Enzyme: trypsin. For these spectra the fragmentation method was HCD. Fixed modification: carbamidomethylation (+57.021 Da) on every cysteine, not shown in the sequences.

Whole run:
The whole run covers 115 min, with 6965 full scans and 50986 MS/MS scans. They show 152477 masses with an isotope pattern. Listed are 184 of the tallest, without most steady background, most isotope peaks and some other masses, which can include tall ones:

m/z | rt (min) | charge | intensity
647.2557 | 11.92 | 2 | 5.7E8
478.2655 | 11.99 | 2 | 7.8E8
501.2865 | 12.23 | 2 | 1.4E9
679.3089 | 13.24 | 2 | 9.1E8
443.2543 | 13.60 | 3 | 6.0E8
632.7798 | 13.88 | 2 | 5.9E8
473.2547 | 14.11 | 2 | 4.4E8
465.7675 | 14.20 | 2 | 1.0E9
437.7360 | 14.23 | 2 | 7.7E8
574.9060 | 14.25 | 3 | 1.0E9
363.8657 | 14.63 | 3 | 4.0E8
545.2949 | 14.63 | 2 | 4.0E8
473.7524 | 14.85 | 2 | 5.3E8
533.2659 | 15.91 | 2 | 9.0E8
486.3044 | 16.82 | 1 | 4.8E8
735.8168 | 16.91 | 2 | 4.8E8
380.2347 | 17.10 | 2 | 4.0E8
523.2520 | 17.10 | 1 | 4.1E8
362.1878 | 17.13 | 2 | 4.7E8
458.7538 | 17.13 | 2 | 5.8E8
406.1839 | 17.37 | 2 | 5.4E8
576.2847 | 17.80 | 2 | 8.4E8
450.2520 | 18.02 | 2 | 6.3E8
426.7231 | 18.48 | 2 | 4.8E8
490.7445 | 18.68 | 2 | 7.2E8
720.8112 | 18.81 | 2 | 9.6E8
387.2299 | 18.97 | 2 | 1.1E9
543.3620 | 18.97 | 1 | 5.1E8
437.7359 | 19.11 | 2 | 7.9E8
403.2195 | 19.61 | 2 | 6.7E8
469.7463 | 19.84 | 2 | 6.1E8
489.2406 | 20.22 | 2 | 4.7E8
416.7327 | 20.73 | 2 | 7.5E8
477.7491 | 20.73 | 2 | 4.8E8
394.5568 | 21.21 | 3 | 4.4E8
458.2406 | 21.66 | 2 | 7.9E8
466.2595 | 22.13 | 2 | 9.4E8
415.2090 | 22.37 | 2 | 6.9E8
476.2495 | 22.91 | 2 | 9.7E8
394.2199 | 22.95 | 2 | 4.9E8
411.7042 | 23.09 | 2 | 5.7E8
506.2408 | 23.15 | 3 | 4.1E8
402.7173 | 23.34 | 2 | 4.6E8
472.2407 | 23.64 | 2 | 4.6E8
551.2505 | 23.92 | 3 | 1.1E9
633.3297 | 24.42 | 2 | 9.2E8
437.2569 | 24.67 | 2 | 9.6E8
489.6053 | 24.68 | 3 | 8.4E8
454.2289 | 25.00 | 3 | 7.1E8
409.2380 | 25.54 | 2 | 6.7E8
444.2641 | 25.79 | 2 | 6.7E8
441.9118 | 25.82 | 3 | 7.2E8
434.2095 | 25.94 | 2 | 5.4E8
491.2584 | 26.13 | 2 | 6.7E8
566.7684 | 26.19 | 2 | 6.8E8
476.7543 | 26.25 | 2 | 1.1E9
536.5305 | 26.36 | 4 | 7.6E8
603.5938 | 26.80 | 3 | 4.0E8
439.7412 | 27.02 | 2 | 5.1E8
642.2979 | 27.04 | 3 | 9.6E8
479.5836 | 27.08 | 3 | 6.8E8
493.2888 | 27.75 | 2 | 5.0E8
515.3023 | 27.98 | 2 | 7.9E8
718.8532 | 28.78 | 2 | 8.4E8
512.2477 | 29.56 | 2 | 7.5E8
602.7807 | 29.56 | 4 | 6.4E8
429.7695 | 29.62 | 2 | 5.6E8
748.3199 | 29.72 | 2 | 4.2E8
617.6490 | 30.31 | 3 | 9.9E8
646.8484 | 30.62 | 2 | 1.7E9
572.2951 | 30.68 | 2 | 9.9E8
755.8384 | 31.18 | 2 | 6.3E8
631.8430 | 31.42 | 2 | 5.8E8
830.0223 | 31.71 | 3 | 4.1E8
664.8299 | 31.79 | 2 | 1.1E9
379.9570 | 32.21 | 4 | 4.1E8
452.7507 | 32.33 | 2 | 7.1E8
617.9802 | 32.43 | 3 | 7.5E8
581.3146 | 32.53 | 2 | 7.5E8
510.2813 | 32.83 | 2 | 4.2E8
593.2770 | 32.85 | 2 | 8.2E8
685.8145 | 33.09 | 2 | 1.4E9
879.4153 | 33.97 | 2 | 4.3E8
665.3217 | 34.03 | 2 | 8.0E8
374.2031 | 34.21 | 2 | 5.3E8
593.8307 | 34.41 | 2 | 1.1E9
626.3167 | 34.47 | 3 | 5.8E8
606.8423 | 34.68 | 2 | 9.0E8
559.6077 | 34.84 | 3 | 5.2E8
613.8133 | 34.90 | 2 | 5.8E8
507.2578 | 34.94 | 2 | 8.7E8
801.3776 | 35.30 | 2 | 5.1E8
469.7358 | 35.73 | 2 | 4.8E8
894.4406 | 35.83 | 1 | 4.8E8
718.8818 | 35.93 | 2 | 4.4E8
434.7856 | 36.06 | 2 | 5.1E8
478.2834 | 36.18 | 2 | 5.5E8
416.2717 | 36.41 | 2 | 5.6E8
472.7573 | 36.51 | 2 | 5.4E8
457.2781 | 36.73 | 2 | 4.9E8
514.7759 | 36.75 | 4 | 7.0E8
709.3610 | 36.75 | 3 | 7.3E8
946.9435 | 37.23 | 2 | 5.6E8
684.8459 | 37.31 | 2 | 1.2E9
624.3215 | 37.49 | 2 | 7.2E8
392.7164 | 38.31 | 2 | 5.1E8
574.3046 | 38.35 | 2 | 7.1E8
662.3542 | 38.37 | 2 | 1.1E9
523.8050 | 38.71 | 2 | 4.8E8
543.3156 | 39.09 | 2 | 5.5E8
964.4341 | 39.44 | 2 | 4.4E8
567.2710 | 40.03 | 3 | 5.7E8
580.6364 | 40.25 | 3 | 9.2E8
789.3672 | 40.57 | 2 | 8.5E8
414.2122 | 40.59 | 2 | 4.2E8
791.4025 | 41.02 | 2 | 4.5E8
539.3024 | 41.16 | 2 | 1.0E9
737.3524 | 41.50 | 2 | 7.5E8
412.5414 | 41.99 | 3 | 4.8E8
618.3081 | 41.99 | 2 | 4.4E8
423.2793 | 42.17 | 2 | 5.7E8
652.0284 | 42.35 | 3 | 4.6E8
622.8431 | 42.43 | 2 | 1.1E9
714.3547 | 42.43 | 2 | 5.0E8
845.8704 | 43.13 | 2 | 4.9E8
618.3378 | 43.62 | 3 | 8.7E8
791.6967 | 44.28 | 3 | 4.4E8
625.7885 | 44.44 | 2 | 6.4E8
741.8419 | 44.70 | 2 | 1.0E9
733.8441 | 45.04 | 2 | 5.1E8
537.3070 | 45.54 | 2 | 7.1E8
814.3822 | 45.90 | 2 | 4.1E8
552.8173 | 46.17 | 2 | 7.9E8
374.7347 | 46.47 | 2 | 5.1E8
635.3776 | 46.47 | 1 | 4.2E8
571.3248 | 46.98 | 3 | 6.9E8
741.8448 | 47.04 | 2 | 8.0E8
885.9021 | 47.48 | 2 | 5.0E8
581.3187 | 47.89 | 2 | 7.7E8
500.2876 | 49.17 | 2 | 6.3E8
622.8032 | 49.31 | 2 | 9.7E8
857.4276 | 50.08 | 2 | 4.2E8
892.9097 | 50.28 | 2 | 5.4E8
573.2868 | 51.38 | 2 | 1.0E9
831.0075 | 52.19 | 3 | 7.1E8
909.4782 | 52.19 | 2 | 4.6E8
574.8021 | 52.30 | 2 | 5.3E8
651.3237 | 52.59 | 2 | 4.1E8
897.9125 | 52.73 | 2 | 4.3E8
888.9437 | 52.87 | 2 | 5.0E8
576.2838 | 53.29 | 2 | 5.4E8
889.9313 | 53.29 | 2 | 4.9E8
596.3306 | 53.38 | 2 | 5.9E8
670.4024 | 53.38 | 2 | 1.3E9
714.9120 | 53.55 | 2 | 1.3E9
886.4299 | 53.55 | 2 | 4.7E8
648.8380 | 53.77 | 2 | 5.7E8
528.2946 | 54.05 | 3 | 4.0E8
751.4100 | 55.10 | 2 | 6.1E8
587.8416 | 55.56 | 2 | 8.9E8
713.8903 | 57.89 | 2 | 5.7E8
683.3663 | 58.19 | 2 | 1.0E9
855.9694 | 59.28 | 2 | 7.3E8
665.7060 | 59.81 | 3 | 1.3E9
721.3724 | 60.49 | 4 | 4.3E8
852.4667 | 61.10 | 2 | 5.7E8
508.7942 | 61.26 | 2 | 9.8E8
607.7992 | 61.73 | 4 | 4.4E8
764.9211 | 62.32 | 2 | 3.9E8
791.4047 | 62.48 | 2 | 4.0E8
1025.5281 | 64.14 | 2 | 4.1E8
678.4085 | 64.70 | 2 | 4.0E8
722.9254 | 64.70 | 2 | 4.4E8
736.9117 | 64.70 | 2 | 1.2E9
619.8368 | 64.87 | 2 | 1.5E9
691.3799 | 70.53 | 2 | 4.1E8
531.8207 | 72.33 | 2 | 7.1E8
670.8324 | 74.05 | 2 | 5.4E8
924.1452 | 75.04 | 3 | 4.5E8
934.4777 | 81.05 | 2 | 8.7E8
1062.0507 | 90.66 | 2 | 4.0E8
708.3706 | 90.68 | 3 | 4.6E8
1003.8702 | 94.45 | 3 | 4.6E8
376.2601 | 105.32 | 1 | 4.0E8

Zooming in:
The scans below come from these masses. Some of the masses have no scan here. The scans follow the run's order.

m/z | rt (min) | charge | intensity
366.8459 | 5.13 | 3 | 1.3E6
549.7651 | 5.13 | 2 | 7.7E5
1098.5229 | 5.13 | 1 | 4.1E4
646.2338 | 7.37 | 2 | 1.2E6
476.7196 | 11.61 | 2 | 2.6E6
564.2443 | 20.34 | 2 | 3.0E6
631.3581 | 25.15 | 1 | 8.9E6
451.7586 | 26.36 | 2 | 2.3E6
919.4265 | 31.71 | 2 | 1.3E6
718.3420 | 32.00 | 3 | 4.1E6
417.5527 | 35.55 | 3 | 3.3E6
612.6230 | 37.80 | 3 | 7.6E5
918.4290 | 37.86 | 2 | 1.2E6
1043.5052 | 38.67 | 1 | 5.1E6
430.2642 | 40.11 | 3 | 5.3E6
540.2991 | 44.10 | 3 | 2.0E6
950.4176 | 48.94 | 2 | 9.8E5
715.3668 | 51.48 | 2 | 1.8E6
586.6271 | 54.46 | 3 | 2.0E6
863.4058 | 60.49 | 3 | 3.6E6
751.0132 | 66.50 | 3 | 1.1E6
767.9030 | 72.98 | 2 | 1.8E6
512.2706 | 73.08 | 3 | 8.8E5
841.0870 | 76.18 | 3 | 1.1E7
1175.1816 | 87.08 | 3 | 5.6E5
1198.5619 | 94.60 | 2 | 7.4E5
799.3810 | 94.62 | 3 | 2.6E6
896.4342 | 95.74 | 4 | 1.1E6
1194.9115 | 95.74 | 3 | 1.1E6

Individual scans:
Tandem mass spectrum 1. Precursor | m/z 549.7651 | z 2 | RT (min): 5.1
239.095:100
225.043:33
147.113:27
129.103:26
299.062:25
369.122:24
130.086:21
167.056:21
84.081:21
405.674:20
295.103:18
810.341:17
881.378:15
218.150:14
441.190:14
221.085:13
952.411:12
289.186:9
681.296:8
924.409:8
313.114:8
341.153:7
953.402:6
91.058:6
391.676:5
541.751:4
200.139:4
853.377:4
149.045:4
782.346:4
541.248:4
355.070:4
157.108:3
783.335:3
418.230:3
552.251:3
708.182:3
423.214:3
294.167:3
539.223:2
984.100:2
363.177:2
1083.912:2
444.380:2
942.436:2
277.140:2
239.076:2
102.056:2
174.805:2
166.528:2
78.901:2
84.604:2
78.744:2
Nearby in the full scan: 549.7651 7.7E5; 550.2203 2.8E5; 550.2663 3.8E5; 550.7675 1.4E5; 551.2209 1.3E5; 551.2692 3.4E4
Rank 1: RHEEEEAAK
Conf.: firm
Ions assigned:
* 84.081 = imm(K-NH3)
* 102.056 = imm(E)
* 129.103 = y1-H2O
* 130.086 = y1-NH3
* 147.113 = y1
* 200.139 = y2-H2O
* 218.150 = y2
* 277.140 = b2-NH3
* 289.186 = y3
* 294.167 = b2
* 341.153 = b5^2+
* 405.674 = b6^2+
* 418.230 = y4
* 423.214 = b3
* 441.190 = b7^2+
* 541.248 = precursor-NH3^2+
* 541.751 = precursor-NH3^2+ 13C
* 552.251 = b4
* 681.296 = b5
* 782.346 = a6
* 810.341 = b6
* 853.377 = a7
* 881.378 = b7
* 924.409 = y8-H2O
* 952.411 = b8

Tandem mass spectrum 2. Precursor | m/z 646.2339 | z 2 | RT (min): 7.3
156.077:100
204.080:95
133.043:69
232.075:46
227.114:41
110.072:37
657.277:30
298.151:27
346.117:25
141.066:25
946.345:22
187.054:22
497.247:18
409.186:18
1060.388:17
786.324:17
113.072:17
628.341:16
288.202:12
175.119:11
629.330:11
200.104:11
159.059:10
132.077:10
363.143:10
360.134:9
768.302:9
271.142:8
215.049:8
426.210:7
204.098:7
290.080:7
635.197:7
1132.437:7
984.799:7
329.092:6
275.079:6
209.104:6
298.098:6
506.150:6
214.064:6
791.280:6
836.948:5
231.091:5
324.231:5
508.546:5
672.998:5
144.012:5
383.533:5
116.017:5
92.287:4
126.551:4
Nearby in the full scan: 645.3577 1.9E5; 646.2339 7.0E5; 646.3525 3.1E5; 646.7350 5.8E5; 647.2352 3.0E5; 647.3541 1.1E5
Rank 1: CANCECAQAAH
Conf.: firm
Ions assigned:
* 110.072 = imm(H)
* 133.043 = a1
* 156.077 = y1
* 200.104 = int(AQ)
* 204.080 = a2
* 209.104 = y2-H2O
* 214.064 = b2-H2O
* 227.114 = y2
* 232.075 = b2
* 271.142 = int(AQA)
* 275.079 = int(NC)
* 290.080 = int(CE)
* 298.151 = y3
* 329.092 = b3-NH3
* 346.117 = b3
* 360.134 = int(CAQ)
* 409.186 = y4-NH3
* 426.210 = y4
* 497.247 = y5
* 506.150 = b4
* 635.197 = b5
* 657.277 = y6
* 768.302 = y7-H2O
* 786.324 = y7
* 946.345 = y8
* 1060.388 = y9

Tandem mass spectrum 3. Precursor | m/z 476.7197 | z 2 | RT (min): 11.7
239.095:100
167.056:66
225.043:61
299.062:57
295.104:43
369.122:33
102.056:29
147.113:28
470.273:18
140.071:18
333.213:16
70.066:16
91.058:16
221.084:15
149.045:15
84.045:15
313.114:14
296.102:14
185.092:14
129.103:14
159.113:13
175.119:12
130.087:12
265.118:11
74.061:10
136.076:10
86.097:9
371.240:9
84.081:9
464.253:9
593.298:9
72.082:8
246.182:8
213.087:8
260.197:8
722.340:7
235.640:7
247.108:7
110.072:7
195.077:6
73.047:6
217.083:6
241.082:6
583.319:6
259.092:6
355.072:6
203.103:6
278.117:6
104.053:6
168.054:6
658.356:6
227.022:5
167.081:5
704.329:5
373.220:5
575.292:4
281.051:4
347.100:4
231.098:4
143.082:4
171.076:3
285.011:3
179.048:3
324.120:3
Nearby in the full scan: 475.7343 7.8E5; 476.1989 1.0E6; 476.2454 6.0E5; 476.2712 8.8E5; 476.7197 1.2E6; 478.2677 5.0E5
Rank 1: ETEEMSVK
Conf.: firm
Ions assigned:
* 72.082 = imm(V)
* 74.061 = imm(T)
* 84.045 = imm(E-H2O)
* 84.081 = imm(K-NH3)
* 102.056 = a1
* 104.053 = imm(M)
* 129.103 = y1-H2O
* 130.087 = y1-NH3
* 147.113 = y1
* 203.103 = a2
* 213.087 = b2-H2O
* 231.098 = b2
* 246.182 = y2
* 333.213 = y3
* 464.253 = y4
* 575.292 = y5-H2O
* 593.298 = y5
* 704.329 = y6-H2O
* 722.340 = y6

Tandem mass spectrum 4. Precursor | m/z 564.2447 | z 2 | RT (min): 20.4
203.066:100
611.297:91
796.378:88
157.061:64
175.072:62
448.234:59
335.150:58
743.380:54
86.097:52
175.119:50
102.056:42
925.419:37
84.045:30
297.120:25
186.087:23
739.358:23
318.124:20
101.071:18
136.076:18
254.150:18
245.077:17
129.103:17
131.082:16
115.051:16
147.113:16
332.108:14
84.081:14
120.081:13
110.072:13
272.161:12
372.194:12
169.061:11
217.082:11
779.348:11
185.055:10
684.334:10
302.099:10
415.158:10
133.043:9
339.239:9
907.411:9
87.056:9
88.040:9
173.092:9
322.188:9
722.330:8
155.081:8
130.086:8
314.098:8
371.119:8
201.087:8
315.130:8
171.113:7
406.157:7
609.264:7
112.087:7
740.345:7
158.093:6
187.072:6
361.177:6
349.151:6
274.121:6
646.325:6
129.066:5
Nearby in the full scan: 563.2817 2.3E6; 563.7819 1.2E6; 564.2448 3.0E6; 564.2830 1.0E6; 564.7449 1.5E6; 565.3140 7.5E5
Rank 1: SDEGQYLCR
Conf.: firm
Ions assigned:
* 84.045 = imm(E-H2O)
* 86.097 = imm(L/I)
* 88.040 = imm(D)
* 101.071 = imm(Q)
* 102.056 = imm(E)
* 112.087 = imm(R-NH3)
* 133.043 = imm(C(cam))
* 136.076 = imm(Y)
* 158.093 = y1-NH3
* 169.061 = int(EG-H2O)
* 175.072 = a2
* 175.119 = y1
* 185.055 = b2-H2O
* 186.087 = int(GQ)
* 187.072 = int(EG)
* 203.066 = b2
* 217.082 = int(DE-CO)
* 245.077 = int(DE)
* 274.121 = int(LC)
* 297.120 = int(EGQ-H2O)
* 302.099 = int(DEG)
* 314.098 = b3-H2O
* 315.130 = int(EGQ)
* 318.124 = y2-NH3
* 332.108 = b3
* 335.150 = y2
* 349.151 = int(GQY)
* 371.119 = b4-H2O
* 448.234 = y3
* 611.297 = y4
* 722.330 = y5-NH3
* 739.358 = y5
* 779.348 = y6-NH3
* 796.378 = y6
* 907.411 = y7-H2O
* 925.419 = y7

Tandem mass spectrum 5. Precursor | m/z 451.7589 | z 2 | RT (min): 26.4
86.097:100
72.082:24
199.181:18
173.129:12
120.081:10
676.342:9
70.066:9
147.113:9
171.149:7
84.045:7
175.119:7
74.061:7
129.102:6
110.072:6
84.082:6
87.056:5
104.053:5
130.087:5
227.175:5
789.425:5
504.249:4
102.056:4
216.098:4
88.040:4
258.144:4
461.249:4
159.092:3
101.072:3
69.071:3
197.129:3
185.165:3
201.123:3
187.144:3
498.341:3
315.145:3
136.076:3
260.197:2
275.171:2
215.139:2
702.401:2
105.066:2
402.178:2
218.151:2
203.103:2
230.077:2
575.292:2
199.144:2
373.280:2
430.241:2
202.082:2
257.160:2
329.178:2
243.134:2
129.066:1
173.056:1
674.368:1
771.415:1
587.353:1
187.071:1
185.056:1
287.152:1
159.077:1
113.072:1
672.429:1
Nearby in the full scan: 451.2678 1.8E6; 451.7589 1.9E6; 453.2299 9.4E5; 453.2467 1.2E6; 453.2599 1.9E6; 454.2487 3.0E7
Rank 1: ILTNWQK
Conf.: firm
Ions assigned:
* 74.061 = imm(T)
* 84.045 = imm(Q-NH3)
* 84.082 = imm(K-NH3)
* 86.097 = imm(L/I)
* 87.056 = imm(N)
* 101.072 = imm(Q)
* 129.102 = y1-H2O
* 130.087 = y1-NH3
* 147.113 = y1
* 159.092 = imm(W)
* 187.144 = int(LT-CO)
* 197.129 = int(LT-H2O)
* 199.181 = a2
* 215.139 = int(LT)
* 216.098 = int(TN)
* 227.175 = b2
* 257.160 = y2-H2O
* 258.144 = y2-NH3
* 275.171 = y2
* 287.152 = int(WQ-CO)
* 315.145 = int(WQ)
* 402.178 = int(TNW)
* 461.249 = y3
* 575.292 = y4
* 676.342 = y5
* 771.415 = y6-H2O
* 789.425 = y6

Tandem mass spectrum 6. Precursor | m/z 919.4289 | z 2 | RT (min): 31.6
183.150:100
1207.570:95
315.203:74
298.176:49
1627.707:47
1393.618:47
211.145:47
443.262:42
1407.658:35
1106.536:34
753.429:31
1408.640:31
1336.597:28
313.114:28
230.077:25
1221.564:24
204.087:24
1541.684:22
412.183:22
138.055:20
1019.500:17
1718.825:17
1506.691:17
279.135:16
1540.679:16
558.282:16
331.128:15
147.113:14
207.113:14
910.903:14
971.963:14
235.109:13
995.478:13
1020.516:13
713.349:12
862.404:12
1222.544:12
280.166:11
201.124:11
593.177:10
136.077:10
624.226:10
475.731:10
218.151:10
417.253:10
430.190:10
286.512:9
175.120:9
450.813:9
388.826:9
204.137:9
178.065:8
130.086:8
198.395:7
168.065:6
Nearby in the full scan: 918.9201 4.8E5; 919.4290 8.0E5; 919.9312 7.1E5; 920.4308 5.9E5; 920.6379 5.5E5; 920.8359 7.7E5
Rank 1: PISFGDDSGTTTTDGAPAK
Conf.: good
Ions assigned:
* 130.086 = y1-NH3
* 147.113 = y1
* 183.150 = a2
* 201.124 = y2-NH3
* 207.113 = int(SF-CO)
* 211.145 = b2
* 218.151 = y2
* 235.109 = int(SF)
* 280.166 = b3-H2O
* 298.176 = b3
* 315.203 = y3
* 443.262 = y5
* 558.282 = y6
* 1019.500 = y11
* 1106.536 = y12
* 1221.564 = y13
* 1336.597 = y14
* 1393.618 = y15
* 1540.679 = y16
* 1541.684 = y16 13C
* 1627.707 = y17

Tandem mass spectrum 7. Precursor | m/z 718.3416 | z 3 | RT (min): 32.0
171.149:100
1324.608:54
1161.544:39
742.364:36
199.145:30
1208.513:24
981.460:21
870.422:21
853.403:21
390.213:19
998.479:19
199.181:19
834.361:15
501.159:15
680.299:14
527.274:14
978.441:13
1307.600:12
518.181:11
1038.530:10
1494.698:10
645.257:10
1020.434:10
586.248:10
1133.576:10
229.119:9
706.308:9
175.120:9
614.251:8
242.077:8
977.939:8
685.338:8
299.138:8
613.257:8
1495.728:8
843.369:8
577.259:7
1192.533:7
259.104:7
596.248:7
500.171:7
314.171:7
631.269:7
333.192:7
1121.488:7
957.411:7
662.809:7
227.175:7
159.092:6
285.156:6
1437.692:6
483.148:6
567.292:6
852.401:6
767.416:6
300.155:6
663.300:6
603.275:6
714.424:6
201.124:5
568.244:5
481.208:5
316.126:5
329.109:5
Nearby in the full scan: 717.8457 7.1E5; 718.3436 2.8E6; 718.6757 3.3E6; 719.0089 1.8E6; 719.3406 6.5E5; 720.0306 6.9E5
Rank 1: VVDSGSNGIYYQQGGTHGWK
Conf.: firm
Ions assigned:
* 159.092 = imm(W)
* 171.149 = a2
* 199.145 = b2
* 259.104 = int(GSN)
* 285.156 = int(NGI)
* 314.171 = b3
* 316.126 = int(GSNG)
* 333.192 = y2
* 390.213 = y3
* 527.274 = y4
* 662.809 = y11^2+
* 685.338 = y6
* 742.364 = y7
* 853.403 = y8-NH3
* 870.422 = y8
* 977.939 = y18^2+
* 978.441 = y18^2+ 13C
* 981.460 = y9-NH3
* 998.479 = y9
* 1161.544 = y10
* 1324.608 = y11
* 1437.692 = y12

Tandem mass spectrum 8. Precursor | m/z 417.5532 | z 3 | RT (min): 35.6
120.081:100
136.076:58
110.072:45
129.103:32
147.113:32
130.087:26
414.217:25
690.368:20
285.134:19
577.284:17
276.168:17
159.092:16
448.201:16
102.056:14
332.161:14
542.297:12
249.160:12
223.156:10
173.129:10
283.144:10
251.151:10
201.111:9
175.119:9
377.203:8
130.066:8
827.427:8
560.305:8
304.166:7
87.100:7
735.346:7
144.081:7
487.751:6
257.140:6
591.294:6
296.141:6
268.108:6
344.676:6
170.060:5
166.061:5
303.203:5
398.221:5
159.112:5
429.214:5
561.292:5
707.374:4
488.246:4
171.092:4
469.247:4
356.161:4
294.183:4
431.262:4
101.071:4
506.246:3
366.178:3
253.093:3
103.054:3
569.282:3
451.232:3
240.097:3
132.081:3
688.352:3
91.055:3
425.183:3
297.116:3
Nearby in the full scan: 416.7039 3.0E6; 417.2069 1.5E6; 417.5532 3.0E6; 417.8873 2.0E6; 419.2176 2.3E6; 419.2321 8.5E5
Rank 1: LYFHIAETEK
Conf.: firm
Ions assigned:
* 102.056 = imm(E)
* 110.072 = imm(H)
* 120.081 = imm(F)
* 129.103 = y1-H2O
* 130.087 = y1-NH3
* 136.076 = imm(Y)
* 147.113 = y1
* 223.156 = int(HI-CO)
* 249.160 = a2
* 251.151 = int(HI)
* 257.140 = int(FH-CO)
* 285.134 = int(FH)
* 377.203 = y3
* 398.221 = int(FHI)
* 414.217 = y7^2+
* 448.201 = int(YFH)
* 451.232 = int(HIAE)
* 487.751 = y8^2+
* 488.246 = b8^2+
* 506.246 = y4
* 569.282 = y9^2+
* 577.284 = y5
* 690.368 = y6
* 827.427 = y7

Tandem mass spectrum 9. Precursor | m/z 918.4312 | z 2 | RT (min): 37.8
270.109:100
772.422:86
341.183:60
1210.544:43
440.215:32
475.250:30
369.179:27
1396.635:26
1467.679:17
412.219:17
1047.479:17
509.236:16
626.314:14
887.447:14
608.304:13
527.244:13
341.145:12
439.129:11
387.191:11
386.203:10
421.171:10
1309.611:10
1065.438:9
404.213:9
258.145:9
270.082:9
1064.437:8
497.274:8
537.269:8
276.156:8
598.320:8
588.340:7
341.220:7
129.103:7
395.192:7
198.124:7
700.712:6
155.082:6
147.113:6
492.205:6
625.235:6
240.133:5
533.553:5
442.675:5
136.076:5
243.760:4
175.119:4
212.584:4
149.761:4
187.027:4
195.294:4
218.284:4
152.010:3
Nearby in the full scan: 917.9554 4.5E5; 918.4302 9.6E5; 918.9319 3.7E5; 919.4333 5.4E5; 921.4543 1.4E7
Rank 1: PGDVASVYCDPSLAQEK
Conf.: firm
Ions assigned:
* 129.103 = y1-H2O
* 136.076 = imm(Y)
* 147.113 = y1
* 155.082 = b2
* 258.145 = y2-H2O
* 270.109 = b3
* 276.156 = y2
* 341.183 = a4
* 369.179 = b4
* 386.203 = y3-H2O
* 387.191 = y3-NH3
* 404.213 = y3
* 412.219 = a5
* 439.129 = int(YCD)
* 440.215 = b5
* 475.250 = y4
* 497.274 = int(PSLAQ)
* 509.236 = b6-H2O
* 527.244 = b6
* 588.340 = y5
* 598.320 = a7
* 608.304 = b7-H2O
* 626.314 = b7
* 772.422 = y7
* 887.447 = y8
* 1047.479 = y9
* 1064.437 = b10
* 1065.438 = b10 13C
* 1210.544 = y10
* 1309.611 = y11
* 1396.635 = y12
* 1467.679 = y13

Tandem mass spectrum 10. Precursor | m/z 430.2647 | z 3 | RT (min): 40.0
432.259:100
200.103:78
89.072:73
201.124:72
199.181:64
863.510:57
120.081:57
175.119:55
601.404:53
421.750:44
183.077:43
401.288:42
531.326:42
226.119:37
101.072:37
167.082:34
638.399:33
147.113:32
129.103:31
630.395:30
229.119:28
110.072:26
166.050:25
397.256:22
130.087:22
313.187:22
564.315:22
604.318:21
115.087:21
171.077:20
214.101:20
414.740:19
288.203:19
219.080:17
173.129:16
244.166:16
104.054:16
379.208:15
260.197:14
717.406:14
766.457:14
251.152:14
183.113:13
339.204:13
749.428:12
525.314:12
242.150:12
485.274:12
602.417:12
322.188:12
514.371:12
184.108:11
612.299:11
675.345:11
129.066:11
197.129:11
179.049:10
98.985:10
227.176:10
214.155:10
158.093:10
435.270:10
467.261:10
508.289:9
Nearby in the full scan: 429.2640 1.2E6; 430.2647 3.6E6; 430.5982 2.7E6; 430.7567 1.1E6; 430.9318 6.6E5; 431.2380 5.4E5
Rank 1: AQLIPQLQHLK
Conf.: firm
Ions assigned:
* 101.072 = imm(Q)
* 110.072 = imm(H)
* 129.103 = y1-H2O
* 130.087 = y1-NH3
* 147.113 = y1
* 183.077 = b2-NH3
* 200.103 = b2
* 260.197 = y2
* 313.187 = b3
* 339.204 = int(IPQ)
* 379.208 = int(LQH)
* 397.256 = y3
* 432.259 = y7^2+
* 467.261 = int(PQLQ)
* 508.289 = y4-NH3
* 525.314 = y4
* 604.318 = int(PQLQH)
* 638.399 = y5
* 717.406 = int(PQLQHL)
* 749.428 = y6-NH3
* 766.457 = y6
* 863.510 = y7

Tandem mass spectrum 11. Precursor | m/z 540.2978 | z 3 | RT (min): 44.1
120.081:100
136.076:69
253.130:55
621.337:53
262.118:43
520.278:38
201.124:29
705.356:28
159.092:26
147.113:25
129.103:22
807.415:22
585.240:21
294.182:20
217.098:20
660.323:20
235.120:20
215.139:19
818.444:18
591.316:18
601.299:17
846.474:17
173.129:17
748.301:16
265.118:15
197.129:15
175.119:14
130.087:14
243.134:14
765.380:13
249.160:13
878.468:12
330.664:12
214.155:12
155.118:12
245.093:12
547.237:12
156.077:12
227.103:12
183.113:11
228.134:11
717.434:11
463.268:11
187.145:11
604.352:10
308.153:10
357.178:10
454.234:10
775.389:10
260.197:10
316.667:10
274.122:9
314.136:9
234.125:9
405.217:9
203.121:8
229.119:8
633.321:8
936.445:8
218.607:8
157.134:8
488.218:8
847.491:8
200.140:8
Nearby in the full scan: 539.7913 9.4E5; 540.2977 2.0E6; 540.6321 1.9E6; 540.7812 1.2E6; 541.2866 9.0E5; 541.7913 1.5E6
Rank 1: GHHSQLLEINMVLK
Conf.: good
Ions assigned:
* 129.103 = y1-H2O
* 130.087 = y1-NH3
* 147.113 = y1
* 260.197 = y2
* 265.118 = b5-H2O^2+
* 274.122 = b5^2+
* 314.136 = b3-H2O
* 330.664 = b6^2+
* 547.237 = b5
* 604.352 = y5
* 660.323 = b6
* 717.434 = y6
* 846.474 = y7

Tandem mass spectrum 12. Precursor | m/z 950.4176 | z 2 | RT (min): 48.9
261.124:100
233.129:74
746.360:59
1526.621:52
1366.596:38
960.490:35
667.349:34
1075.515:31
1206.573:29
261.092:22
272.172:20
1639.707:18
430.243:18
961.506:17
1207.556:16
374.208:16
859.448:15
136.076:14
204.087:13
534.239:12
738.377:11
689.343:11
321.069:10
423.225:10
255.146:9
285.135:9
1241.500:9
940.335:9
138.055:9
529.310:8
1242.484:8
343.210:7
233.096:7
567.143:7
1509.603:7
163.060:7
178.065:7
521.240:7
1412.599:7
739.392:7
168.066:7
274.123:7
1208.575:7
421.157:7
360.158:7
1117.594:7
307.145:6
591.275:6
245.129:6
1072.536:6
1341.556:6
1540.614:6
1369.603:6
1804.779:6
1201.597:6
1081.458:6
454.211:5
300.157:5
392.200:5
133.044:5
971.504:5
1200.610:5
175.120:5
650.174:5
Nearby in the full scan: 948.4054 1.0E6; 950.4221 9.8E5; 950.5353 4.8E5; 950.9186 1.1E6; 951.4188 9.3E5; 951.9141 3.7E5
Rank 1: PYICCMDTIGCVSAPR
Conf.: firm
Ions assigned:
* 133.044 = imm(C(cam))
* 136.076 = imm(Y)
* 175.120 = y1
* 233.129 = a2
* 255.146 = y2-NH3
* 261.124 = b2
* 272.172 = y2
* 274.123 = int(IC)
* 321.069 = int(CC)
* 343.210 = y3
* 374.208 = b3
* 430.243 = y4
* 529.310 = y5
* 534.239 = b4
* 689.343 = y6
* 746.360 = y7
* 859.448 = y8
* 940.335 = b7
* 960.490 = y9
* 1075.515 = y10
* 1206.573 = y11
* 1366.596 = y12
* 1509.603 = y13-NH3
* 1526.621 = y13
* 1639.707 = y14

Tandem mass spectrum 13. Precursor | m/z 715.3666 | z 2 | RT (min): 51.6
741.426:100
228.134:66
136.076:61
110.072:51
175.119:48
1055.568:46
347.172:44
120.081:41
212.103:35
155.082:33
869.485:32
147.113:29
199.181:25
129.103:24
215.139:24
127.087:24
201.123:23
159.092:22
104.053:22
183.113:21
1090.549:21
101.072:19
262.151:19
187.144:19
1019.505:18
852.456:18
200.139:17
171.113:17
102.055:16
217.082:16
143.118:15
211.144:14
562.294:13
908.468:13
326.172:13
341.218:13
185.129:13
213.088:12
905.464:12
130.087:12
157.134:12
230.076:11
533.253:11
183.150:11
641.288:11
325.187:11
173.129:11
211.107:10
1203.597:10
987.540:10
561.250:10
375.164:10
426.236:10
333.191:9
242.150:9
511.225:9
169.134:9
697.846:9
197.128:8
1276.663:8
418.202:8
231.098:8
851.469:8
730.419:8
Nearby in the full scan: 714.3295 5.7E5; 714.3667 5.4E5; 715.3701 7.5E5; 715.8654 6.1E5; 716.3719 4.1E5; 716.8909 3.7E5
Rank 1: GPGYWQPLIQDR
Conf.: firm
Ions assigned:
* 101.072 = imm(Q)
* 127.087 = a2
* 136.076 = imm(Y)
* 155.082 = b2
* 159.092 = imm(W)
* 175.119 = y1
* 212.103 = b3
* 347.172 = a4
* 375.164 = b4
* 418.202 = y3
* 426.236 = y7-H2O^2+
* 533.253 = a5
* 561.250 = b5
* 741.426 = y6
* 851.469 = y7-H2O
* 852.456 = y7-NH3
* 869.485 = y7
* 1055.568 = y8

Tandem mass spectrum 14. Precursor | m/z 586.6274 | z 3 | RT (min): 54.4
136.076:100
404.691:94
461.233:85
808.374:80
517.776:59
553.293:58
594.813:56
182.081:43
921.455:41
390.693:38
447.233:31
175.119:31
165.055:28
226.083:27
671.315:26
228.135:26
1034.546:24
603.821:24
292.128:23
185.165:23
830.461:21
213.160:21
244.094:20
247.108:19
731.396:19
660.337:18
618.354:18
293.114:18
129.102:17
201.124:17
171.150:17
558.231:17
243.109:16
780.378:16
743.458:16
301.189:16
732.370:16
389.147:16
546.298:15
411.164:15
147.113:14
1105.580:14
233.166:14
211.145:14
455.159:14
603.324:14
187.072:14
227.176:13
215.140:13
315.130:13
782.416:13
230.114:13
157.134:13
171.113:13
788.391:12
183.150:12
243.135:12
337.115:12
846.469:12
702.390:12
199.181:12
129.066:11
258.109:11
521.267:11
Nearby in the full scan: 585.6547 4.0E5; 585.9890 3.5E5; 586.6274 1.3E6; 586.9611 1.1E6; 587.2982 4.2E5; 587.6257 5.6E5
Rank 1: DGTHFLHILATQNQY
Conf.: firm
Ions assigned:
* 136.076 = imm(Y)
* 182.081 = y1
* 199.181 = int(IL-CO)
* 227.176 = int(IL)
* 230.114 = int(TQ)
* 243.109 = int(QN)
* 292.128 = y2-H2O
* 293.114 = y2-NH3
* 404.691 = b7^2+
* 411.164 = b4
* 461.233 = b8^2+
* 517.776 = b9^2+
* 553.293 = b10^2+
* 558.231 = b5
* 594.813 = b11-H2O^2+
* 603.821 = b11^2+
* 671.315 = b6
* 780.378 = b14-NH3^2+
* 808.374 = b7
* 921.455 = b8
* 1034.546 = b9
* 1105.580 = b10

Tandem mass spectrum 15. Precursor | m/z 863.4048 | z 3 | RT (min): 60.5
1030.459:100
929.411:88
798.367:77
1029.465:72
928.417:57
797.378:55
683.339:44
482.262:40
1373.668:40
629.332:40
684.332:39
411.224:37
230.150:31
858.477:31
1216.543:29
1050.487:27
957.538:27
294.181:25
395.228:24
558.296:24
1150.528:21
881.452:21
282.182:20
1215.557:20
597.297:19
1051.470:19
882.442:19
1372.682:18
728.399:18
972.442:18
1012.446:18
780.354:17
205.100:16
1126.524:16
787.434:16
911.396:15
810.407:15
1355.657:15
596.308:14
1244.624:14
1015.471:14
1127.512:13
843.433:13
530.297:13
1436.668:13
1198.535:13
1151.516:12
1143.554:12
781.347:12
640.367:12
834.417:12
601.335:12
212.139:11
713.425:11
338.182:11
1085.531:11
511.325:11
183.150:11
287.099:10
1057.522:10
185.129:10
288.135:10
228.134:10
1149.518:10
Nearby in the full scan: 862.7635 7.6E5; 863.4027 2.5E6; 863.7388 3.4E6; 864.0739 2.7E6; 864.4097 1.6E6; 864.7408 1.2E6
Rank 1: none found

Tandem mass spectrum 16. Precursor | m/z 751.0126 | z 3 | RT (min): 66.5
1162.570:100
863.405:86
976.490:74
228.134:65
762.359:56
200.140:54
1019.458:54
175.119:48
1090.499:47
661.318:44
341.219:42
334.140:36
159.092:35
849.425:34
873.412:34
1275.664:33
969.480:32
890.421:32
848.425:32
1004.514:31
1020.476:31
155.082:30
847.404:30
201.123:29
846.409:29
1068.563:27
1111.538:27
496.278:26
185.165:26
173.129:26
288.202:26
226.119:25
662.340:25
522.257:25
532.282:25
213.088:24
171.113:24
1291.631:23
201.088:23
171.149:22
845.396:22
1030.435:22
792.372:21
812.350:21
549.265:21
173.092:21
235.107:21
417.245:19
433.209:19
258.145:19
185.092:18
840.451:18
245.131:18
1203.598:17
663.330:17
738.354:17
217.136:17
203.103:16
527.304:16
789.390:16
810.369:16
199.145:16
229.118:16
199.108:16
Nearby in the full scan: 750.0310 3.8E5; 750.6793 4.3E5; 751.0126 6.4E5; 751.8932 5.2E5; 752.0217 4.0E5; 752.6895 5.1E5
Rank 1: ETENQNLMSIAEQTEDEIR as its M+1 isotope
Conf.: fair
Next best: ETENQN[Deamidated]LMSIAEQTEDEIR - speculative; ETEN[Deamidated]QNLMSIAEQTEDEIR - speculative
Deamidation and a 13C precursor both add about 1 Da.
Ions assigned (best match):
* 175.119 = y1
* 203.103 = a2
* 213.088 = b2-H2O
* 288.202 = y2
* 417.245 = y3
* 661.318 = y5
* 762.359 = y6
* 812.350 = b7-NH3
* 890.421 = y7
* 1019.458 = y8
* 1090.499 = y9
* 1203.598 = y10

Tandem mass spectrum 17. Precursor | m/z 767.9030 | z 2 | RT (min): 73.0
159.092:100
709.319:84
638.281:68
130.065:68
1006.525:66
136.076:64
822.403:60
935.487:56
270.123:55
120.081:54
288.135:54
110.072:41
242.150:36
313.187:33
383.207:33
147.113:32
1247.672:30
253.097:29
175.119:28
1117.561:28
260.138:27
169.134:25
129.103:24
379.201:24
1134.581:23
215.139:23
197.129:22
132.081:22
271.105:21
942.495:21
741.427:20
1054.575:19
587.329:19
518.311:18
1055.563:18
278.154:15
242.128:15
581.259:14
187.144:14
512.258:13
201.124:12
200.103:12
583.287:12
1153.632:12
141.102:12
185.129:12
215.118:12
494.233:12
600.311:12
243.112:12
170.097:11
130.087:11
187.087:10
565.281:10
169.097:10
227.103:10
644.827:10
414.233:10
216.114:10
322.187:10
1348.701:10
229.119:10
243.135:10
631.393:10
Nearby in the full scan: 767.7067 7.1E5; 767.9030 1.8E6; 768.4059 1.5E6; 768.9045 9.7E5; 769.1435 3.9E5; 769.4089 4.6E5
Rank 1: WTLQALLAGSDTMK
Conf.: firm
Ions assigned:
* 129.103 = y1-H2O
* 130.087 = y1-NH3
* 147.113 = y1
* 159.092 = imm(W)
* 185.129 = int(AL)
* 187.144 = int(TL-CO)
* 197.129 = int(TL-H2O)
* 200.103 = int(QA)
* 215.139 = int(TL)
* 242.150 = int(LQ)
* 260.138 = a2
* 270.123 = b2-H2O
* 278.154 = y2
* 288.135 = b2
* 313.187 = int(LQA)
* 379.201 = y3
* 383.207 = b3-H2O
* 414.233 = int(TLQA)
* 494.233 = y4
* 581.259 = y5
* 583.287 = b5-NH3
* 600.311 = b5
* 638.281 = y6
* 709.319 = y7
* 822.403 = y8
* 935.487 = y9
* 1006.525 = y10
* 1117.561 = y11-NH3
* 1134.581 = y11
* 1247.672 = y12

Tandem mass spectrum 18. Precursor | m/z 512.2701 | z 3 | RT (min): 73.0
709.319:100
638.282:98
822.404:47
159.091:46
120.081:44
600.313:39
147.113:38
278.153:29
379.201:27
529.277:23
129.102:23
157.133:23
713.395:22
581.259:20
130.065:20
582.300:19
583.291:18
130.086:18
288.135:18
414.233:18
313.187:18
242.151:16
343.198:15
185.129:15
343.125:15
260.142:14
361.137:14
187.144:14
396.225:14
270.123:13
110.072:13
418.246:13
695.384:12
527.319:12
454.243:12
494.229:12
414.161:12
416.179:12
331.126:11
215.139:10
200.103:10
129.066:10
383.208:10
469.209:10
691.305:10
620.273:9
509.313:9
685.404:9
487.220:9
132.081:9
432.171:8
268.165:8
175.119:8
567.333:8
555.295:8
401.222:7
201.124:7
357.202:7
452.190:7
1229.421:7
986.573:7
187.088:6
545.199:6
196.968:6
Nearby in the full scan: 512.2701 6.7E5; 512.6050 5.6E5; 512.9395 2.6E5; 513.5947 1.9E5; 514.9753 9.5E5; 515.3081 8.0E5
The same neutral mass as scan 17, in a different charge state and at about the same time. Shared peaks include that scan's y1, y2, y3, y4, y5, y6, y7 and y8.
Rank 1: WTLQALLAGSDTMK
Conf.: firm
Ions assigned:
* 129.066 = int(AG)
* 129.102 = y1-H2O
* 130.086 = y1-NH3
* 147.113 = y1
* 157.133 = int(AL-CO)
* 159.091 = imm(W)
* 185.129 = int(AL)
* 187.144 = int(TL-CO)
* 200.103 = int(QA)
* 215.139 = int(TL)
* 242.151 = int(LQ)
* 260.142 = a2
* 270.123 = b2-H2O
* 278.153 = y2
* 288.135 = b2
* 313.187 = int(LQA)
* 331.126 = int(AGSD)
* 343.198 = int(TLQ)
* 361.137 = int(GSDT)
* 379.201 = y3
* 383.208 = b3-H2O
* 401.222 = b3
* 414.233 = int(TLQA)
* 494.229 = y4
* 529.277 = b4
* 581.259 = y5
* 582.300 = b5-H2O
* 583.291 = b5-NH3
* 600.313 = b5
* 620.273 = y6-H2O
* 638.282 = y6
* 685.404 = a6
* 691.305 = y7-H2O
* 695.384 = b6-H2O
* 709.319 = y7
* 713.395 = b6
* 822.404 = y8

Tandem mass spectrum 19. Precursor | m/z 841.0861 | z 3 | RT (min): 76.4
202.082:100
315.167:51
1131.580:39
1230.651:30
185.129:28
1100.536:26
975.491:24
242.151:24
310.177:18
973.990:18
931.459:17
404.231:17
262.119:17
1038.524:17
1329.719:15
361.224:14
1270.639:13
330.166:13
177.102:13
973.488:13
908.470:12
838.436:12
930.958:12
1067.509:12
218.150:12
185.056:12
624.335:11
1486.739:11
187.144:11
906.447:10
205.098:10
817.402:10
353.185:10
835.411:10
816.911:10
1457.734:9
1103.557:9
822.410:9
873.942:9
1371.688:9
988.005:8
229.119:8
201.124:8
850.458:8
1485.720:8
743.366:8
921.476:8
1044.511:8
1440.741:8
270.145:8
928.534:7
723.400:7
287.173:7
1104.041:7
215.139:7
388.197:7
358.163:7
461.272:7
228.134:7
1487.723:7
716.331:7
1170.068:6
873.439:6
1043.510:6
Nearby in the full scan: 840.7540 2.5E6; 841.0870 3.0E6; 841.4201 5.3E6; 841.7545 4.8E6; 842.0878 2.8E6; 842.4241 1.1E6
Rank 1: unidentified

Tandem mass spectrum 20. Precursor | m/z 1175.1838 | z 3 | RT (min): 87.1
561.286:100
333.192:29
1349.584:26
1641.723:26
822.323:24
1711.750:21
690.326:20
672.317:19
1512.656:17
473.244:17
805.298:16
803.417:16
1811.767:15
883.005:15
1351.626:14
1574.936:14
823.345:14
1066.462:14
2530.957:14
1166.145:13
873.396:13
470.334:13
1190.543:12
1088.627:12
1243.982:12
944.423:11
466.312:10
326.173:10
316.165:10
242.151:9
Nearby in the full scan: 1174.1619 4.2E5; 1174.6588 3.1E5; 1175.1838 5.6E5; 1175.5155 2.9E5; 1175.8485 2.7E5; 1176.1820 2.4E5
Rank 1: QNSEEYAPFIDEGMTVAQYCEQEIEPMWK as its M+1 isotope
Conf.: good
Ions assigned:
* 316.165 = y2-NH3
* 333.192 = y2
* 561.286 = y4
* 672.317 = y5-H2O
* 690.326 = y5
* 803.417 = y6
* 805.298 = b7-NH3
* 822.323 = b7
* 1066.462 = b9
* 1349.584 = y10
* 1512.656 = y11
* 1711.750 = y13
* 1811.767 = b16

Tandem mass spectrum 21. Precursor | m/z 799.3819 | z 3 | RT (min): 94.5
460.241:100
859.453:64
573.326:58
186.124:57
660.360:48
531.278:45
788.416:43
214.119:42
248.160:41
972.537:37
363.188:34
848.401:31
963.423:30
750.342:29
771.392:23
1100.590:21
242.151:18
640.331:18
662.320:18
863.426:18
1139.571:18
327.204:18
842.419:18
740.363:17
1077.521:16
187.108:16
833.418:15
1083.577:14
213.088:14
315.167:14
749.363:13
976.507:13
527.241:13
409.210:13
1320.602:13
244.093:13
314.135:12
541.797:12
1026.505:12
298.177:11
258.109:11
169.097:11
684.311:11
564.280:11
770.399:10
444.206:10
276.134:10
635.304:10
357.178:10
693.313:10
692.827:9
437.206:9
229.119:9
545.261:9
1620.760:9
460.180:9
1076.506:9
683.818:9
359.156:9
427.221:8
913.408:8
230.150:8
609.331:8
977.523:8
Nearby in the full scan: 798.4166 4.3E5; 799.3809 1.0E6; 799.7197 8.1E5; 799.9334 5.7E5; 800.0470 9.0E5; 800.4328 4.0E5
Rank 1: NVISSFQGMIDQLDWMAPDTK
Conf.: firm
Ions assigned:
* 186.124 = a2
* 214.119 = b2
* 230.150 = y2-H2O
* 248.160 = y2
* 314.135 = int(PDT)
* 327.204 = b3
* 357.178 = int(IDQ)
* 363.188 = y3
* 460.241 = y4
* 531.278 = y5
* 662.320 = y6
* 833.418 = b8
* 848.401 = y7
* 963.423 = y8
* 1076.506 = y9
* 1620.760 = y14

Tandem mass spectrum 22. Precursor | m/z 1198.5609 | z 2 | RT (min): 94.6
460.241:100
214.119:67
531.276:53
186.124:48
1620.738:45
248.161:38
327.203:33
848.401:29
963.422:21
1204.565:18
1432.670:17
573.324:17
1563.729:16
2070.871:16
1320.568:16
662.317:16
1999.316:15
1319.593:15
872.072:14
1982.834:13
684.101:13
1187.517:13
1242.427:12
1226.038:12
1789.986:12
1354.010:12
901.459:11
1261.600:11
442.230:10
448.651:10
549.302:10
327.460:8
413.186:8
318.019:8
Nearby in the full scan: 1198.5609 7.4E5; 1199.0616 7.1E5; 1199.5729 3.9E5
Same neutral mass as scan 21, at another charge and at about the same time. Recurring here: scan 21's b3, y2, y4, y5, y6, y7, y8 and y14.
Rank 1: NVISSFQGMIDQLDWMAPDTK
Conf.: good
Ions assigned:
* 186.124 = a2
* 214.119 = b2
* 248.161 = y2
* 327.203 = b3
* 442.230 = y4-H2O
* 460.241 = y4
* 531.276 = y5
* 662.317 = y6
* 848.401 = y7
* 963.422 = y8
* 1204.565 = y10
* 1319.593 = y11
* 1432.670 = y12
* 1563.729 = y13
* 1620.738 = y14

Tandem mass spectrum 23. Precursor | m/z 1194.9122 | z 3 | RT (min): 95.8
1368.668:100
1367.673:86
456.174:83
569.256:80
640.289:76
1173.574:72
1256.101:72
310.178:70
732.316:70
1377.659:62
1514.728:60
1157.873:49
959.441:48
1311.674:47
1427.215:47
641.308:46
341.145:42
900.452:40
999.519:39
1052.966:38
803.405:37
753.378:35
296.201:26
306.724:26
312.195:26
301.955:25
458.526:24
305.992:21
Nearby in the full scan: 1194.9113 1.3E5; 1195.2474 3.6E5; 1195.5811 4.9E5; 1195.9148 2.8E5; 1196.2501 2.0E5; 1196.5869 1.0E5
Rank 1: LPNEDYVQLTSDAFAQYLFGHSSVFINSEYK
Conf.: good
Ions assigned:
* 310.178 = y2
* 341.145 = int(PNE)
* 456.174 = int(PNED)
* 569.256 = b5
* 640.289 = y5
* 732.316 = b6
* 753.378 = y6
* 900.452 = y7
* 959.441 = b8
* 999.519 = y8
* 1173.574 = b10
* 1256.101 = y22^2+
* 1367.673 = y12
* 1368.668 = y12 13C
* 1514.728 = y13

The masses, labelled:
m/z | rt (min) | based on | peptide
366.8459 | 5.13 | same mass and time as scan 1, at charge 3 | RHEEEEAAK
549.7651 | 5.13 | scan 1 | RHEEEEAAK
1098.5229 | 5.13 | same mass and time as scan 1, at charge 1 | RHEEEEAAK
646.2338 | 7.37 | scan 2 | CANCECAQAAH
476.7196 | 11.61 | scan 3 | ETEEMSVK
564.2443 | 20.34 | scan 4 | SDEGQYLCR
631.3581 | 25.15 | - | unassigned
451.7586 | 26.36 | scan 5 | ILTNWQK
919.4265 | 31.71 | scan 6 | PISFGDDSGTTTTDGAPAK
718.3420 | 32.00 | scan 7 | VVDSGSNGIYYQQGGTHGWK
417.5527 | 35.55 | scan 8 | LYFHIAETEK
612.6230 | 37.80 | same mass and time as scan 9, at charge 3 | PGDVASVYCDPSLAQEK
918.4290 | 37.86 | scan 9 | PGDVASVYCDPSLAQEK
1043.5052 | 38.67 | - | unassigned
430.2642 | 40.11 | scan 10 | AQLIPQLQHLK
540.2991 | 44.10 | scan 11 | GHHSQLLEINMVLK
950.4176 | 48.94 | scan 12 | PYICCMDTIGCVSAPR
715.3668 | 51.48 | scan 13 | GPGYWQPLIQDR
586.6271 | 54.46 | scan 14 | DGTHFLHILATQNQY
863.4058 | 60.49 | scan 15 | unassigned
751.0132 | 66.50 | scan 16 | ETENQNLMSIAEQTEDEIR as its M+1 isotope (uncertain)
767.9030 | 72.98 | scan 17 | WTLQALLAGSDTMK
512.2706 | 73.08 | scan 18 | WTLQALLAGSDTMK
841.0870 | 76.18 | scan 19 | unassigned
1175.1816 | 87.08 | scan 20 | QNSEEYAPFIDEGMTVAQYCEQEIEPMWK as its M+1 isotope
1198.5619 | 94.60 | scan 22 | NVISSFQGMIDQLDWMAPDTK
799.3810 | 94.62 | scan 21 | NVISSFQGMIDQLDWMAPDTK
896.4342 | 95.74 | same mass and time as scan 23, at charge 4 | LPNEDYVQLTSDAFAQYLFGHSSVFINSEYK
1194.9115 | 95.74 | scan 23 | LPNEDYVQLTSDAFAQYLFGHSSVFINSEYK